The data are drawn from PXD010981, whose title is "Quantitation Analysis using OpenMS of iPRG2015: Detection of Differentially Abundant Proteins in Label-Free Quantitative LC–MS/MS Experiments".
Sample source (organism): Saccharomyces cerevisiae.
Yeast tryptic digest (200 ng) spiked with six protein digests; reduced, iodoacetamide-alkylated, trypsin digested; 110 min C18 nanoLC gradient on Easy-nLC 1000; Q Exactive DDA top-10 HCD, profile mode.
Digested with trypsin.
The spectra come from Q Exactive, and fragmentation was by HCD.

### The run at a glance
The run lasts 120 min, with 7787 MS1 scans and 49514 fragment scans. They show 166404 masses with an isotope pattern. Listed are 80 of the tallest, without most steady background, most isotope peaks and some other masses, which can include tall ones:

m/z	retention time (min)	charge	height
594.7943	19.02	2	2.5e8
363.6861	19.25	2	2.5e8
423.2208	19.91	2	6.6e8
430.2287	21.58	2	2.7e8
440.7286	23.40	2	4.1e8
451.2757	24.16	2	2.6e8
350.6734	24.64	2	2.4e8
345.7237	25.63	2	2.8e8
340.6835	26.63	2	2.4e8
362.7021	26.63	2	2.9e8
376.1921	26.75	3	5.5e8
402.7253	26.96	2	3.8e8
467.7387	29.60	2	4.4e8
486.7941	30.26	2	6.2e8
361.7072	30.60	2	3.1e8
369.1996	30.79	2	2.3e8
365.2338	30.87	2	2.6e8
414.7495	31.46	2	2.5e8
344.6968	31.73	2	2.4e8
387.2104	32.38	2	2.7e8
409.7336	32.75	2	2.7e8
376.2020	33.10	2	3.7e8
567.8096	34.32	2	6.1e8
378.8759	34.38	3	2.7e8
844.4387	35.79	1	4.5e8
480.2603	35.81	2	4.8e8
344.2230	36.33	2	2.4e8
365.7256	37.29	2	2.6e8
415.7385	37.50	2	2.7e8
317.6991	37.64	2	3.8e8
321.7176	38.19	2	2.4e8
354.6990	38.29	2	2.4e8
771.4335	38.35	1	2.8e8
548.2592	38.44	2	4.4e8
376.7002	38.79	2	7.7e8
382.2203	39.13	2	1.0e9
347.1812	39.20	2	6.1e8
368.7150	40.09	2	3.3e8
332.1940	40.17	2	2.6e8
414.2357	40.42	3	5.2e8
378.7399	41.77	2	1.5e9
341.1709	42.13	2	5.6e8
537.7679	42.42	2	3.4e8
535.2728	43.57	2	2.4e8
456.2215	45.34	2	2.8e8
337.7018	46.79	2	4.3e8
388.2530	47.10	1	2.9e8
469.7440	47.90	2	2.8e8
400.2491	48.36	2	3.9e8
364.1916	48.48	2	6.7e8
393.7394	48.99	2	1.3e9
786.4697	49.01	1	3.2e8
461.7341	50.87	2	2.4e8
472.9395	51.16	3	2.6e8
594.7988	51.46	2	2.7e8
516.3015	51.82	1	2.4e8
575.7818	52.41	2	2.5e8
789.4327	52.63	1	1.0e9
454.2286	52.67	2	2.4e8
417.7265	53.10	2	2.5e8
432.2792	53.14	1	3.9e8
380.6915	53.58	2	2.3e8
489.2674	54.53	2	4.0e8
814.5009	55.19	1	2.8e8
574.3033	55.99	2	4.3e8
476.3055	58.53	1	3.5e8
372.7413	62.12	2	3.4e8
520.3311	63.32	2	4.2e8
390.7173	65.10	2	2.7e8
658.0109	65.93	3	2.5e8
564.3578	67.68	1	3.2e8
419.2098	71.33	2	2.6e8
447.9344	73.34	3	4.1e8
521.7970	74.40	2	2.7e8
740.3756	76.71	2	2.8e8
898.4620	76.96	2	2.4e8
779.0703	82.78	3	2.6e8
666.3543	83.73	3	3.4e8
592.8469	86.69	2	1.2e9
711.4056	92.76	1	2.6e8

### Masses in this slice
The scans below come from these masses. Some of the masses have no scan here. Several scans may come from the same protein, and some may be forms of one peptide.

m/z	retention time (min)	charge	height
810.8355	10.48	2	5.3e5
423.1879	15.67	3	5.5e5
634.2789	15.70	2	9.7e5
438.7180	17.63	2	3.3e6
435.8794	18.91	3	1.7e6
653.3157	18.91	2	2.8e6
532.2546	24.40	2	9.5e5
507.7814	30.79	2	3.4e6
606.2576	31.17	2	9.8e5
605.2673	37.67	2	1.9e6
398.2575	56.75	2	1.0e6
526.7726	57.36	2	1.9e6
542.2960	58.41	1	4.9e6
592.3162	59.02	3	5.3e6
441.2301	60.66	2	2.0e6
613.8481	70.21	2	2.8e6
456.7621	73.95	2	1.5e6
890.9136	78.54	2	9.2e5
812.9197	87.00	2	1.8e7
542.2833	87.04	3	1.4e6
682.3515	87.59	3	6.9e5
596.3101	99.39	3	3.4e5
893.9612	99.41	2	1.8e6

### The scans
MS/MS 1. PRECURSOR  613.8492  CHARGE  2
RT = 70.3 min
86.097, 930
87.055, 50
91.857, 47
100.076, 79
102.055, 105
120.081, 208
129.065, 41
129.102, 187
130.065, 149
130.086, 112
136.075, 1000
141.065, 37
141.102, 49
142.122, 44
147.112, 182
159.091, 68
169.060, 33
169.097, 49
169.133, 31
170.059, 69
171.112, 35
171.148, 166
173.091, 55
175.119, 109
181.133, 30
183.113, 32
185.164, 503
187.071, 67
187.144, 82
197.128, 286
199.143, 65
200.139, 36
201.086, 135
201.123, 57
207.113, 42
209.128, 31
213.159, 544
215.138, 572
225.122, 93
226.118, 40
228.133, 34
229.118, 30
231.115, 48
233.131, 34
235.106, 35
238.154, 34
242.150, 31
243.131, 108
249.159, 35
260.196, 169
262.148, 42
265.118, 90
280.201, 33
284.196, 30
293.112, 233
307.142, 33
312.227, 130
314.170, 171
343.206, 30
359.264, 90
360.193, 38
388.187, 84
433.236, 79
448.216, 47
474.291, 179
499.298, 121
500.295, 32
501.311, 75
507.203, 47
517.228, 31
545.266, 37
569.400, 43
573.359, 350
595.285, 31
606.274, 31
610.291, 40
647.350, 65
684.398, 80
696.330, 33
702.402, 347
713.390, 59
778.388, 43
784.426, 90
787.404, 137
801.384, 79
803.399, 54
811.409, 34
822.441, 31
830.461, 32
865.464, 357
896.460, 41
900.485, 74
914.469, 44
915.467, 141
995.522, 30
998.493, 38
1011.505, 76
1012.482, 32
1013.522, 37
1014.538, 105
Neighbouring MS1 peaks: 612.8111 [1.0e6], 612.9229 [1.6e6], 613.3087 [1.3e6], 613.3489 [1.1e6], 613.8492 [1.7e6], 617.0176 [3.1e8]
Best match: VLVMAVDGVAPR [99%]
From: 5'-3' exoribonuclease 2 (RAT1, Q02792)
Annotation: imm(L/I) (86.097); y1 (175.119); a2 (185.164); b2 (213.159); int. GVA (228.133); b3 (312.227); y3 (343.206); y5 (499.298); y7 (713.390); y8 (784.426); y9 (915.467); y10 (1014.538)

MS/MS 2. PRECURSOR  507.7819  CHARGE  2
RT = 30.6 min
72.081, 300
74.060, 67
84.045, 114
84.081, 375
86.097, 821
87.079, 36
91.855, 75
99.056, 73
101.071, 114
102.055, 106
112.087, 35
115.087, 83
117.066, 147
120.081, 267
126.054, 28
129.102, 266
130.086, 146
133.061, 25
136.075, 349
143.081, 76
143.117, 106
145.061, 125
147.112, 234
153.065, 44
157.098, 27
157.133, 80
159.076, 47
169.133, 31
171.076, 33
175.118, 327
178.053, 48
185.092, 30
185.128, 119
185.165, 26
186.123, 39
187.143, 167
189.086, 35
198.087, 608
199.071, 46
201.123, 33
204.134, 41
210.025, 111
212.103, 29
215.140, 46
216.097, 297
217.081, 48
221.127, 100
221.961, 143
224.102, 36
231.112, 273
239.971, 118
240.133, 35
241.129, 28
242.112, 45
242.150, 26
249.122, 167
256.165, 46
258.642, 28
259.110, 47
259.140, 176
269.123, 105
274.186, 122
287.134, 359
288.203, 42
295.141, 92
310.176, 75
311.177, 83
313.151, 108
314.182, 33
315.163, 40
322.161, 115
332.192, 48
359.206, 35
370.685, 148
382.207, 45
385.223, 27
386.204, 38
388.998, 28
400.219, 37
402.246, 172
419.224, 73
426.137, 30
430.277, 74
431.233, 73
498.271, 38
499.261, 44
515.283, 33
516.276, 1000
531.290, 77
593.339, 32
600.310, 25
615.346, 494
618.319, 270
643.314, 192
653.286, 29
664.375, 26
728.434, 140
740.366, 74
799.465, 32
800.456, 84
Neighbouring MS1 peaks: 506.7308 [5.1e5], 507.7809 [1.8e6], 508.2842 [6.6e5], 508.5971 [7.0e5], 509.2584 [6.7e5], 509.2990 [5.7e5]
Best match: GSAAIVPSQGK [99%]
From: Nucleolar protein 13 (NOP13, P53883)
Annotation: imm(V) (72.081); imm(Q-NH3) (84.045); imm(K-NH3) (84.081); imm(L/I) (86.097); imm(Q) (101.071); int. AA-CO (115.087); a2 (117.066); y1-H2O (129.102); y1-NH3 (130.086); int. AA (143.081); b2 (145.061); y1 (147.112); int. PS-CO (157.098); int. AI-CO (157.133); int. SA (159.076); int. PS (185.092); int. AI (185.128); y2-H2O (186.123); b3-H2O (198.087); y2 (204.134); b3 (216.097); int. AAI (256.165); y5++ (258.642); a4 (259.140); b4-H2O (269.123); b4 (287.134); int. PSQ-H2O (295.141); int. PSQ (313.151); y3-H2O (314.182); y3-NH3 (315.163); y3 (332.192); b5-H2O (382.207); b5 (400.219); y4 (419.224); y5-H2O (498.271); y5 (516.276); y6 (615.346); y7 (728.434); y8 (799.465)

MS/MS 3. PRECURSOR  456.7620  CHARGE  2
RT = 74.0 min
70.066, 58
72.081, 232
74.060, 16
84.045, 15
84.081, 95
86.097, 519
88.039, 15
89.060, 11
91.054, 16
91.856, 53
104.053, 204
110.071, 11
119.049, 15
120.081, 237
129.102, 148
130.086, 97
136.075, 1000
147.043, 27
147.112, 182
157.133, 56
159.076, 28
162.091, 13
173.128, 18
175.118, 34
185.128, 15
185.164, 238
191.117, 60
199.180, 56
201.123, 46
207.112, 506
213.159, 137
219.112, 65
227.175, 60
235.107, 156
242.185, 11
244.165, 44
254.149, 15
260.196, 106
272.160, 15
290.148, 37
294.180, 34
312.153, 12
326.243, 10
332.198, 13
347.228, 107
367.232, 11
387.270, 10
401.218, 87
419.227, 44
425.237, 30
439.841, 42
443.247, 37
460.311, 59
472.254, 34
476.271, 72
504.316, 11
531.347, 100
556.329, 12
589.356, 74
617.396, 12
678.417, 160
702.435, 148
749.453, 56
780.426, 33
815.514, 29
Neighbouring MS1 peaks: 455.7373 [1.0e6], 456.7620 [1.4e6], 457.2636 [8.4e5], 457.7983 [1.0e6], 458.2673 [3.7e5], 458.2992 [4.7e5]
Best match: YAFAISIK [99%]
From: Alpha-1,2 mannosyltransferase KTR1 (KTR1, P27810)
Annotation: imm(K-NH3) (84.081); imm(L/I) (86.097); imm(F) (120.081); y1-H2O (129.102); y1-NH3 (130.086); imm(Y) (136.075); y1 (147.112); int. AI-CO (157.133); int. IS-CO (173.128); int. AI (185.128); int. AF-CO (191.117); int. IS (201.123); a2 (207.112); int. AF (219.112); b2 (235.107); y2-H2O (242.185); int. AIS-H2O (254.149); y2 (260.196); int. AIS (272.160); int. AFA (290.148); int. FAI (332.198); y3 (347.228); int. FAIS (419.227); y4 (460.311); y5 (531.347); y6 (678.417); y7 (749.453)

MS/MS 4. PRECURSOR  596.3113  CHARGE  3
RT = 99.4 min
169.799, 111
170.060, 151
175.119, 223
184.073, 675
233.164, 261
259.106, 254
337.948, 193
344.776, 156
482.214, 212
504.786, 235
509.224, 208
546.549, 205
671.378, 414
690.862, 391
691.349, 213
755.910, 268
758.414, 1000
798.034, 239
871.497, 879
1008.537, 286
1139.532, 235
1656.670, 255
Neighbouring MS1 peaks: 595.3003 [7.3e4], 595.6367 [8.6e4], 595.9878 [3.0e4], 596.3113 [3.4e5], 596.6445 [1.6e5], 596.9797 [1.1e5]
Best match: (ac)-SFLQNFHISPGQTIR [90%]
From: DBF2 kinase activator protein MOB1 (MOB1, P40484)
Annotation: y1 (175.119); b2-H2O (259.106); y9++ (504.786); y6 (671.378); y13++ (755.910); y7 (758.414); y8 (871.497)

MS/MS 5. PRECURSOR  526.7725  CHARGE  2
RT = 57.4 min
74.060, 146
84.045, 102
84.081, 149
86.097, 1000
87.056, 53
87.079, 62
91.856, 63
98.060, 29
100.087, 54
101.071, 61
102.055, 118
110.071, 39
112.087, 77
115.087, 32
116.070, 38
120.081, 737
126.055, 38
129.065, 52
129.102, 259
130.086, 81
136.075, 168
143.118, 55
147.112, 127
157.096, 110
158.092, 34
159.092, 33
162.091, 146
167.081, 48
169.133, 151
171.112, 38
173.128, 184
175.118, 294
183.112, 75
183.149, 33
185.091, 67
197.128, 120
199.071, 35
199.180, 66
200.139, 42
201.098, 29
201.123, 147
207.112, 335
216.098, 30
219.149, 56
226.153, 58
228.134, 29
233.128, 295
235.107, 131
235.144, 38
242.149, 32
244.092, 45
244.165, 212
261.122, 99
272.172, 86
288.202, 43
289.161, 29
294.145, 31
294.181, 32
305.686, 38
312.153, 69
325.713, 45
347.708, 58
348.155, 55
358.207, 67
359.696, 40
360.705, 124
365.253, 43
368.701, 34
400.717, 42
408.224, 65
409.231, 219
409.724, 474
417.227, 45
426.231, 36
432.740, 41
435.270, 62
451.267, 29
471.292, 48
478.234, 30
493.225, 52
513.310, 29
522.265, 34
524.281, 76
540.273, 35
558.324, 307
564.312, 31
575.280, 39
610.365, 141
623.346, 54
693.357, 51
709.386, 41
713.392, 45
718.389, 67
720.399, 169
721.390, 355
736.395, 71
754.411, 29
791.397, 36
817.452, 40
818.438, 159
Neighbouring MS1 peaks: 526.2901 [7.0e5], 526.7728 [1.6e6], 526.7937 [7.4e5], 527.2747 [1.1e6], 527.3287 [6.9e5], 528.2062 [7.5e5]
Best match: FSPYSLNPK [99%]
From: Protein MSS51, mitochondrial (MSS51, P32335)
Annotation: imm(K-NH3) (84.081); imm(L/I) (86.097); imm(N) (87.056); imm(F) (120.081); y1-H2O (129.102); y1-NH3 (130.086); imm(Y) (136.075); y1 (147.112); int. SP-CO (157.096); int. SP-H2O (167.081); int. SL-CO (173.128); int. SL-H2O (183.112); int. SP (185.091); int. LN-CO (200.139); int. SL (201.123); a2 (207.112); y2-H2O (226.153); int. LN (228.134); int. PY-CO (233.128); b2 (235.107); y2 (244.165); int. PY (261.122); int. SPY (348.155); y3 (358.207); y7-H2O++ (400.717); y7++ (409.724); y4 (471.292); y5 (558.324); int. PYSLN (575.280); y6 (721.390); y7 (818.438)

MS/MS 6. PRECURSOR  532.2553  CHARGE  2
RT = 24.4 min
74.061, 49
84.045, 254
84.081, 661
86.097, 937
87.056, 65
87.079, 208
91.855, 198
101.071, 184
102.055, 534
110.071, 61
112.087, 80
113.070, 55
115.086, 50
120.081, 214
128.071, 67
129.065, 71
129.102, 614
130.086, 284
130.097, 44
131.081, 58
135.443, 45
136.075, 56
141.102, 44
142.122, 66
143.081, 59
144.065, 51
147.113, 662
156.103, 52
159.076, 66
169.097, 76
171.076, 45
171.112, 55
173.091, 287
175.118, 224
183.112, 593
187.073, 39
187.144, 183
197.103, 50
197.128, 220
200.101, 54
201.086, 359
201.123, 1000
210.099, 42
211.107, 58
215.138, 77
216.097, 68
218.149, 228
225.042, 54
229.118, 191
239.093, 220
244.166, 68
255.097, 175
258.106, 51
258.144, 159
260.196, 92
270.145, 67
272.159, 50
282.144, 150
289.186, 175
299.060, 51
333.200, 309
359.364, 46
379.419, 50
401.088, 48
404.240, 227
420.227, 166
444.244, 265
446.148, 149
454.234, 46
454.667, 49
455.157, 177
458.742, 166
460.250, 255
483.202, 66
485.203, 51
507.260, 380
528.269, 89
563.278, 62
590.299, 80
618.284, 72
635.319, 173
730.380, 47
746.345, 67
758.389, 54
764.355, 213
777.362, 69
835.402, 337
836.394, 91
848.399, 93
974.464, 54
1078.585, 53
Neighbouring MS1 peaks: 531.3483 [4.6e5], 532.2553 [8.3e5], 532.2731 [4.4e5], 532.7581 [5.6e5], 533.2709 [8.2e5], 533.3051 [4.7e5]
Best match: EVAEQSMAAK [99%]
From: Chitin synthase regulator SKT5 (SKT5, P34226)
Annotation: imm(E-H2O) (84.045); imm(K-NH3) (84.081); imm(Q) (101.071); a1 (102.055); y1-H2O (129.102); y1-NH3 (130.086); y1 (147.113); a2 (201.123); b2-H2O (211.107); y2 (218.149); b2 (229.118); a3 (272.159); b3-H2O (282.144); y3 (289.186); y4 (420.227); y5 (507.260); y6-NH3 (618.284); y6 (635.319); y7-H2O (746.345); y7 (764.355); y8 (835.402)

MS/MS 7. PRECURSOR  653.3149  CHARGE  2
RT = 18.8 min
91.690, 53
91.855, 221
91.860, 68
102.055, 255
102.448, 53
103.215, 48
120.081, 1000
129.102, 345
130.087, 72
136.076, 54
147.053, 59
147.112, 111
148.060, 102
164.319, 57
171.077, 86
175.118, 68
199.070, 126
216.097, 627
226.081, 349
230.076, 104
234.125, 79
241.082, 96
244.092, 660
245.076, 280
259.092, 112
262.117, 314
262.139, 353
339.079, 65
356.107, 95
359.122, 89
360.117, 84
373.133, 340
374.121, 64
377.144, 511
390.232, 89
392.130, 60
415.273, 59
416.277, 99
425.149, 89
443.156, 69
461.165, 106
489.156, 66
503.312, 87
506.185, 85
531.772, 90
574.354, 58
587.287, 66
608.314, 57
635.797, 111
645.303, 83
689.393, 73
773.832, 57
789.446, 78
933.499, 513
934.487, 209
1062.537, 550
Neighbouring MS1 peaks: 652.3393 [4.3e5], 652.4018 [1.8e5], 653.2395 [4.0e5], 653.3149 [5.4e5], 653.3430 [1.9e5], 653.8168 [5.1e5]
Best match: NEEGSTNALKDK [99%]
From: Nucleolar protein 13 (NOP13, P53883)
Annotation: imm(E) (102.055); y1-H2O (129.102); y1-NH3 (130.087); y1 (147.112); a2 (216.097); b2-H2O (226.081); int. EE-H2O (241.082); b2 (244.092); int. EE (259.092); y2 (262.139); b3-NH3 (356.107); b3 (373.133); y3 (390.232); y4 (503.312); y10++ (531.772); y5 (574.354); y11-H2O++ (587.287); y7 (789.446); y9 (933.499); y10 (1062.537)

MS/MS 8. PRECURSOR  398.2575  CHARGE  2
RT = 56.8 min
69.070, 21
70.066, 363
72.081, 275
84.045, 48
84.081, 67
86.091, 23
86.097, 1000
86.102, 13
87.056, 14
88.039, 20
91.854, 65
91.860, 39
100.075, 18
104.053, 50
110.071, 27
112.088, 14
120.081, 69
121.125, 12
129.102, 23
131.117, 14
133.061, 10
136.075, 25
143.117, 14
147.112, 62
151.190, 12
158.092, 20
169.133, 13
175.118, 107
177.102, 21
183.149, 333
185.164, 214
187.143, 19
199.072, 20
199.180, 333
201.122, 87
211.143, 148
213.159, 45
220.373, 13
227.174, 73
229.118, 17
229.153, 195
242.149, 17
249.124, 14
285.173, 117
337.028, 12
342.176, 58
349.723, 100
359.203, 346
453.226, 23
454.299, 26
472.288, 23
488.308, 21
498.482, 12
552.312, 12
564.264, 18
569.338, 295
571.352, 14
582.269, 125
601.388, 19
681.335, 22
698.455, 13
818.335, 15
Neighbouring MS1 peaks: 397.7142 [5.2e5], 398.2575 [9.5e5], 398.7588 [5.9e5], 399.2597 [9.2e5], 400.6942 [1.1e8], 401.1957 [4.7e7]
Best match: LIPLPSR [85%]
From: 5'-3' exoribonuclease 2 (RAT1, Q02792)
Annotation: imm(P) (70.066); imm(L/I) (86.097); imm(R-NH3) (112.088); y1-NH3 (158.092); y1 (175.118); int. IP-CO (183.149); a2 (199.180); int. IP (211.143); b2 (227.174); y5++ (285.173); y3-NH3 (342.176); y3 (359.203); y4 (472.288); y5-NH3 (552.312); y5 (569.338)

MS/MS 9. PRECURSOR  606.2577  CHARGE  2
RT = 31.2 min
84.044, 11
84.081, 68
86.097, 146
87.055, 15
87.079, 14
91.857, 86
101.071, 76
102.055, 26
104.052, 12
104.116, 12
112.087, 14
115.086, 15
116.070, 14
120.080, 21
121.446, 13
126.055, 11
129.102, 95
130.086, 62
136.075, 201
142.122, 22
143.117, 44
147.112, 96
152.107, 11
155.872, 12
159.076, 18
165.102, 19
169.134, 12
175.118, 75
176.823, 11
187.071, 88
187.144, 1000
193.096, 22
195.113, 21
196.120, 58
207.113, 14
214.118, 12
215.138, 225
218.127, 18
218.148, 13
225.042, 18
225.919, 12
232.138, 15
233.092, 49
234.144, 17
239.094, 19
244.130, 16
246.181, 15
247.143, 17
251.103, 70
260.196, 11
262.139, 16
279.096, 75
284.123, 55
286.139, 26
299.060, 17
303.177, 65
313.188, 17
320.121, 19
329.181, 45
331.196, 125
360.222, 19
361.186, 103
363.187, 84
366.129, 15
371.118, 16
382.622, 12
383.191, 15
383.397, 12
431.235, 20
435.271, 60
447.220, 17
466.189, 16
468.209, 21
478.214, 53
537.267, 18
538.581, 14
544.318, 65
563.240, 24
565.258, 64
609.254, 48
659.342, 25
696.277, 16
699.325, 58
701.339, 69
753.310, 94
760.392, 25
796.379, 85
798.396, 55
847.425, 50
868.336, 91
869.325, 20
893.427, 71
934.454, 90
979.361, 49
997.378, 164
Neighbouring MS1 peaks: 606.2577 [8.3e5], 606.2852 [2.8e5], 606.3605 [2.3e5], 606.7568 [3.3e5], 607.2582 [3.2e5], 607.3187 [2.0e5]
Best match: TLEDGSMDTDK [99%]
From: Ubiquinone biosynthesis monooxygenase COQ6, mitochondrial (COQ6, P53318)
Annotation: imm(E-H2O) (84.044); imm(K-NH3) (84.081); imm(L/I) (86.097); imm(E) (102.055); imm(M) (104.052); y1-H2O (129.102); y1-NH3 (130.086); y1 (147.112); a2 (187.144); b2 (215.138); y2-H2O (244.130); y2 (262.139); y3 (363.187); y4 (478.214); y5 (609.254); y6 (696.277); y7 (753.310); y8 (868.336); y9-H2O (979.361); y9 (997.378)

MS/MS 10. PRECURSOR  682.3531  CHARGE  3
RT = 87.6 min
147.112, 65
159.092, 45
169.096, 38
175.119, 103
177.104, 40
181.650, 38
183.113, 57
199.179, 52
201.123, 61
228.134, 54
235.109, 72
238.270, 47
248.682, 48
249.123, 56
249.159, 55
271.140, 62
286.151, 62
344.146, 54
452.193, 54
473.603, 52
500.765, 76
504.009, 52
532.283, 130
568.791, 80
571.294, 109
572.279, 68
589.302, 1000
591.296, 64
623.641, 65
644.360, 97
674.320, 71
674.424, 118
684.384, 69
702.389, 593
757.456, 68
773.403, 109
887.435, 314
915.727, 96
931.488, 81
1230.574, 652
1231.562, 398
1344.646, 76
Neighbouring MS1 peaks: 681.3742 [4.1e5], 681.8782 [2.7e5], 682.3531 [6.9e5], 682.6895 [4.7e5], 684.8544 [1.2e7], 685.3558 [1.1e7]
Best match: DFSRPAVNLDDILGTQQR [99%]
From: FAS1 domain-containing protein YDR262W (YDR262W, Q12331)
Annotation: int. PA (169.096); y1 (175.119); int. NL (228.134); a2 (235.109); y2-NH3 (286.151); int. LDD (344.146); b9++ (500.765); y4 (532.283); y5-H2O (571.294); y5-NH3 (572.279); y5 (589.302); b6 (674.320); y6-H2O (684.384); y6 (702.389); b8 (887.435); b11 (1230.574)

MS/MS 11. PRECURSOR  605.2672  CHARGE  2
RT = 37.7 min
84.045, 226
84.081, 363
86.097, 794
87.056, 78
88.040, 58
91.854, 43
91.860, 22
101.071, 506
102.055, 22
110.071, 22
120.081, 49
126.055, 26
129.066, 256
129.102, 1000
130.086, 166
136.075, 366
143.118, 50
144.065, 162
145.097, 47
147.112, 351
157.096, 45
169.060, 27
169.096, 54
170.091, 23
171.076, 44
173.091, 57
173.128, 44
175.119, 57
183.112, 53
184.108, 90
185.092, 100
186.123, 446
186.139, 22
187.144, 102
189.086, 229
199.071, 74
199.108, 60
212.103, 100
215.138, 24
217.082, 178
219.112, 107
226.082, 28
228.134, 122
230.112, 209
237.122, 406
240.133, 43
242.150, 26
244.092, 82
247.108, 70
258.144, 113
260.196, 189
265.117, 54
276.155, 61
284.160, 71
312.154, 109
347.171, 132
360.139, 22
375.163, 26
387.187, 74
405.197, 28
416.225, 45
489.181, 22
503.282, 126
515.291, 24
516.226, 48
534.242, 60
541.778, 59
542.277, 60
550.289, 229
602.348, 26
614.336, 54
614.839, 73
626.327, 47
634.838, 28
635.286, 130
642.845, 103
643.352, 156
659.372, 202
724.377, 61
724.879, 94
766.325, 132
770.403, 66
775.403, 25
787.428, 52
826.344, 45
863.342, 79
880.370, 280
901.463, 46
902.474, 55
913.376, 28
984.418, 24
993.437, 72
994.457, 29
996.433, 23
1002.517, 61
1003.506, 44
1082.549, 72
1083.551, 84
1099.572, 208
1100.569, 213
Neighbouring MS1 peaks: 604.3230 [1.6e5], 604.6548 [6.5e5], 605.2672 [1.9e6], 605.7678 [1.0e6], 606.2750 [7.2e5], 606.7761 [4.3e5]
Best match: DTINMTEEEK [99%]
From: 5'-3' exoribonuclease 2 (RAT1, Q02792)
Annotation: imm(E-H2O) (84.045); imm(K-NH3) (84.081); imm(L/I) (86.097); imm(N) (87.056); a1 (88.040); imm(E) (102.055); y1-H2O (129.102); y1-NH3 (130.086); y1 (147.112); a2 (189.086); b2-H2O (199.071); b2 (217.082); y2-H2O (258.144); y2 (276.155); b3-H2O (312.154); int. TEE (360.139); y3-H2O (387.187); y3 (405.197); int. TEEE (489.181); y4-H2O (516.226); y4 (534.242); y5 (635.286); y6 (766.325); y7-NH3 (863.342); y7 (880.370)

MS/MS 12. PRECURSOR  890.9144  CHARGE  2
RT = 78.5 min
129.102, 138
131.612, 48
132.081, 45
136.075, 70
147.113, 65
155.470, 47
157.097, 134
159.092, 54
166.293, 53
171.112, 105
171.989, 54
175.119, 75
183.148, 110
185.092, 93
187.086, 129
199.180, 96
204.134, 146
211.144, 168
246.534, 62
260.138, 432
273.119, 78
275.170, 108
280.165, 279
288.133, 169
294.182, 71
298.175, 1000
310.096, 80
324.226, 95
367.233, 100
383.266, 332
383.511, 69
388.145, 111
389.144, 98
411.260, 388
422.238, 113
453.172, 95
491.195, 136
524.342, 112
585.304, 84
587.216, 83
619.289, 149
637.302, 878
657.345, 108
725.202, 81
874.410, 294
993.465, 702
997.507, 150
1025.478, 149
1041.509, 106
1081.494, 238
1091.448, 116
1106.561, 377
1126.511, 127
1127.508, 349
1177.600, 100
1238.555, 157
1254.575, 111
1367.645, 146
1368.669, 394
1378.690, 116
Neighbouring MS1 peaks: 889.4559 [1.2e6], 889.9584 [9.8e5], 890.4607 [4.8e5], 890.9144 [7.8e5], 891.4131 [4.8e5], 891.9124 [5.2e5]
Best match: TWDSNAITPGTPFMDK [90%]
From: 5'-3' exoribonuclease 2 (RAT1, Q02792)
Annotation: y1-H2O (129.102); y1 (147.113); imm(W) (159.092); a2 (260.138); int. SNA (273.119); b2 (288.133); int. DSNA (388.145); int. WDS (389.144); int. PFMD (491.195); b5-NH3 (587.216); y5-H2O (619.289); y5 (637.302); y8-H2O (874.410); y9 (993.465); b10-H2O (1025.478); y10 (1106.561); b11-H2O (1126.511); b11-NH3 (1127.508); y11 (1177.600); y13 (1378.690)

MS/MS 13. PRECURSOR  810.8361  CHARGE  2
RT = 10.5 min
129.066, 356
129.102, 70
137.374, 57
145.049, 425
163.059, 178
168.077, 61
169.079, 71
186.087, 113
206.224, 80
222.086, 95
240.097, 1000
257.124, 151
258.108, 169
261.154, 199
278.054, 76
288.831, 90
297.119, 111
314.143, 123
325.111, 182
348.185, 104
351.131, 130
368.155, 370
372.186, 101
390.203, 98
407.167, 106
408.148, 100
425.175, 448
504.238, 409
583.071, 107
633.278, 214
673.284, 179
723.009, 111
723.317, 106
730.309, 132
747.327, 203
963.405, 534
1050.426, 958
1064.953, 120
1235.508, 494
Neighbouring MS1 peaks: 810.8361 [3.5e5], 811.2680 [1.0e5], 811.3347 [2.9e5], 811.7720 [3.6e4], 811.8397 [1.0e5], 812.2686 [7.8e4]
Best match: EQQGQSSENENENK [99%]
From: tRNA (guanine-N(7)-)-methyltransferase non-catalytic subunit TRM82 (TRM82, Q03774)
Annotation: y1-H2O (129.102); int. QG (186.087); b2-H2O (240.097); int. QQ (257.124); b2 (258.108); y2 (261.154); int. QQG (314.143); b3-H2O (368.155); y3-H2O (372.186); y3 (390.203); b4-H2O (425.175); y4 (504.238); y5 (633.278); y12-H2O++ (673.284); y6-NH3 (730.309); y6 (747.327); y8 (963.405); y9 (1050.426); y11 (1235.508)

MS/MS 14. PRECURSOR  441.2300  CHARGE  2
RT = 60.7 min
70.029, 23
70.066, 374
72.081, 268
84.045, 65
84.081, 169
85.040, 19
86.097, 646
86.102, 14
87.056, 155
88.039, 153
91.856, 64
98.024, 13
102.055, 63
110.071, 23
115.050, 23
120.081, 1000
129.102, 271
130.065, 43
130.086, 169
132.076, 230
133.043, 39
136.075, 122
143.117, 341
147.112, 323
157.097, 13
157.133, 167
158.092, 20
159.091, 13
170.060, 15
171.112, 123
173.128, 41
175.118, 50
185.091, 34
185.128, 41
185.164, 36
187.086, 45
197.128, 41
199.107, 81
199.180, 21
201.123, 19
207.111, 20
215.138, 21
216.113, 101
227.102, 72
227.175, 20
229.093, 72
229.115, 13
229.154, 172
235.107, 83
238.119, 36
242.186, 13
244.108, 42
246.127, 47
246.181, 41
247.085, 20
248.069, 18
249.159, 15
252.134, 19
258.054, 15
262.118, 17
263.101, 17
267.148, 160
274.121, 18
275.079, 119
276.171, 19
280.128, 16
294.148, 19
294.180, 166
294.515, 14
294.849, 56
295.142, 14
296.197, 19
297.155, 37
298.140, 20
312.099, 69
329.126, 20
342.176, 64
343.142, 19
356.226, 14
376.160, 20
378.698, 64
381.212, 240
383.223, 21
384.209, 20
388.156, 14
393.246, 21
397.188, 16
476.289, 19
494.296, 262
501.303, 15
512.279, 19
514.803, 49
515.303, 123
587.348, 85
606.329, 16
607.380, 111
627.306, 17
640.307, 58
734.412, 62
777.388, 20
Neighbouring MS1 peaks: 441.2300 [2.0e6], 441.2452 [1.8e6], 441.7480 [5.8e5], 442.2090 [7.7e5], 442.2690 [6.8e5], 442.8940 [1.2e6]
Best match: NC(cam)ILSFK [99%]
From: tRNA (guanine-N(7)-)-methyltransferase non-catalytic subunit TRM82 (TRM82, Q03774)
Annotation: imm(K-NH3) (84.081); imm(L/I) (86.097); a1 (87.056); imm(F) (120.081); y1-H2O (129.102); y1-NH3 (130.086); imm(C(cam)) (133.043); y1 (147.112); a2 (247.085); b2-NH3 (258.054); b2 (275.079); y2-H2O (276.171); y2 (294.180); y3 (381.212); y6++ (384.209); y4-H2O (476.289); y4 (494.296); y5 (607.380)

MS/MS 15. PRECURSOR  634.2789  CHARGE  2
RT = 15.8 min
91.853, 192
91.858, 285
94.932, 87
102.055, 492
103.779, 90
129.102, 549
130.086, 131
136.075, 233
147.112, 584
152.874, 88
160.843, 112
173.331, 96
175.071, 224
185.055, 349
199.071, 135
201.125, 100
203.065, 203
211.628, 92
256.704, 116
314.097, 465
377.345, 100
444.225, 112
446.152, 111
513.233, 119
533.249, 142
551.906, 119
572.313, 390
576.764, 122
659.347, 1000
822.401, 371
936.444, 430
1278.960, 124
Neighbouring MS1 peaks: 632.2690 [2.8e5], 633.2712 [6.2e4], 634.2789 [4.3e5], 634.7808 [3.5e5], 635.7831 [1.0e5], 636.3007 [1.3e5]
Best match: DSENYSGRPDK [99%]
From: Nucleolar protein 13 (NOP13, P53883)
Annotation: imm(E) (102.055); y1-H2O (129.102); y1-NH3 (130.086); imm(Y) (136.075); y1 (147.112); a2 (175.071); b2-H2O (185.055); b2 (203.065); b3-H2O (314.097); b4 (446.152); y9++ (533.249); y5 (572.313); y10++ (576.764); y6 (659.347); y7 (822.401); y8 (936.444)

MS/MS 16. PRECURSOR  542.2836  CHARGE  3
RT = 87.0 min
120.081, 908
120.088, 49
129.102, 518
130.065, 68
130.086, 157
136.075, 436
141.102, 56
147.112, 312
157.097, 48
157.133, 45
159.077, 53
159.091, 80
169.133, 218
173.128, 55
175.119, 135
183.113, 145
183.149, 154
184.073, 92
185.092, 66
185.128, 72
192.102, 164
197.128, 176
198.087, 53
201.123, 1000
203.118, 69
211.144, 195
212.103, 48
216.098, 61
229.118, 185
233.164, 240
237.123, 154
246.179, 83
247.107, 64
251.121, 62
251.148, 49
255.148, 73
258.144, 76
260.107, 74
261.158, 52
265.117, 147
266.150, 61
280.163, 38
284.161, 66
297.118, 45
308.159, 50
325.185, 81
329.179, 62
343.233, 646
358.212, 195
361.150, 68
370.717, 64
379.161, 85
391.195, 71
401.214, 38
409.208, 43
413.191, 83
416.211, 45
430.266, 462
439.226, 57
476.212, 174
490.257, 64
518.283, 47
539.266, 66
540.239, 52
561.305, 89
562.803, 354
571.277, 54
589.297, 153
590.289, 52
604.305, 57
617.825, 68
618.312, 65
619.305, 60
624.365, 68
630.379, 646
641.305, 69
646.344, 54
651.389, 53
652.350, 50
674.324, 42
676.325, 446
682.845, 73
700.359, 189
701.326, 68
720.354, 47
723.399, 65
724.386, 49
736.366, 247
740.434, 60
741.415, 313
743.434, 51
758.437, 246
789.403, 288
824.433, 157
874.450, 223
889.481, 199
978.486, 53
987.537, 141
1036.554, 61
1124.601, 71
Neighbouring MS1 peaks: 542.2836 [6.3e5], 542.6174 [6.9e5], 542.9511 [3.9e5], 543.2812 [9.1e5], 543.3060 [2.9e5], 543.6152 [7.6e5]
Best match: YTNPLFMQSISPVK [99%]
From: SRP-independent targeting protein 3 (PHO88, P38264)
Annotation: imm(F) (120.081); y1-H2O (129.102); y1-NH3 (130.086); imm(Y) (136.075); y1 (147.112); int. SP-CO (157.097); int. PV-CO (169.133); int. SI-CO (173.128); int. SI-H2O (183.113); int. PL-CO (183.149); int. SP (185.092); int. PV (197.128); int. TN-H2O (198.087); int. SI (201.123); int. PL (211.144); int. NP (212.103); int. TN (216.098); int. LF-CO (233.164); a2 (237.123); y2 (246.179); b2-H2O (247.107); int. MQ (260.107); int. LF (261.158); b2 (265.117); int. SPV-H2O (266.150); int. SPV (284.161); int. NPL (325.185); int. QSI (329.179); y3 (343.233); int. PLF (358.212); b3-H2O (361.150); y7-H2O++ (370.717); b3 (379.161); int. QSIS (416.211); y4 (430.266); b4 (476.212); a5 (561.305); b5 (589.297); y6 (630.379); b6 (736.366); y7-H2O (740.434); y7-NH3 (741.415); y7 (758.437); y8 (889.481); y9 (1036.554)

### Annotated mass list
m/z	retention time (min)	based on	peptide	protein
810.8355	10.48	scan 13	EQQGQSSENENENK	TRM82
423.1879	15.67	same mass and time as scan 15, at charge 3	DSENYSGRPDK	NOP13
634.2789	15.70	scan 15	DSENYSGRPDK	NOP13
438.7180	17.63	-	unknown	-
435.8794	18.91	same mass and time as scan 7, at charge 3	NEEGSTNALKDK	NOP13
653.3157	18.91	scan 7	NEEGSTNALKDK	NOP13
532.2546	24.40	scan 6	EVAEQSMAAK	SKT5
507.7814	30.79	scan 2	GSAAIVPSQGK	NOP13
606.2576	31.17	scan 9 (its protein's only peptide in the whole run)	TLEDGSMDTDK	COQ6 (rests on one peptide)
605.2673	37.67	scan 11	DTINMTEEEK	RAT1
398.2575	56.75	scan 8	LIPLPSR	RAT1
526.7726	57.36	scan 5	FSPYSLNPK	MSS51
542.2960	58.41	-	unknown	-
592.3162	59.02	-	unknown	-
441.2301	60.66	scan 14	NC(cam)ILSFK	TRM82
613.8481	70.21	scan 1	VLVMAVDGVAPR	RAT1
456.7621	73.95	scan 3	YAFAISIK	KTR1
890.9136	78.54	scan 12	TWDSNAITPGTPFMDK	RAT1
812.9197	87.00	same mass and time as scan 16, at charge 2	YTNPLFMQSISPVK	PHO88
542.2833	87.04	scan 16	YTNPLFMQSISPVK	PHO88
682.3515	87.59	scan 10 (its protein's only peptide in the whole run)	DFSRPAVNLDDILGTQQR	YDR262W (rests on one peptide)
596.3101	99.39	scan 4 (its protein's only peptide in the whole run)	(ac)-SFLQNFHISPGQTIR	MOB1 (rests on one peptide)
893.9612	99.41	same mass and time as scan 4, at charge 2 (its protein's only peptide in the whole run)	(ac)-SFLQNFHISPGQTIR	MOB1 (rests on one peptide)

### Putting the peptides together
- Scans 1, 8, 11 and 12: 4 peptides of 5'-3' exoribonuclease 2 (RAT1, Q02792). These scans cover residues 96-107, 154-169, 268-277 and 850-856 of its 1006 residues.
- Scans 2, 7 and 15: 3 peptides of Nucleolar protein 13 (NOP13, P53883). These scans cover residues 216-226, 289-300 and 388-398 of its 403 residues.
- Scans 13 and 14: 2 peptides of tRNA (guanine-N(7)-)-methyltransferase non-catalytic subunit TRM82 (TRM82, Q03774). These scans cover residues 25-31 and 61-74 of its 444 residues.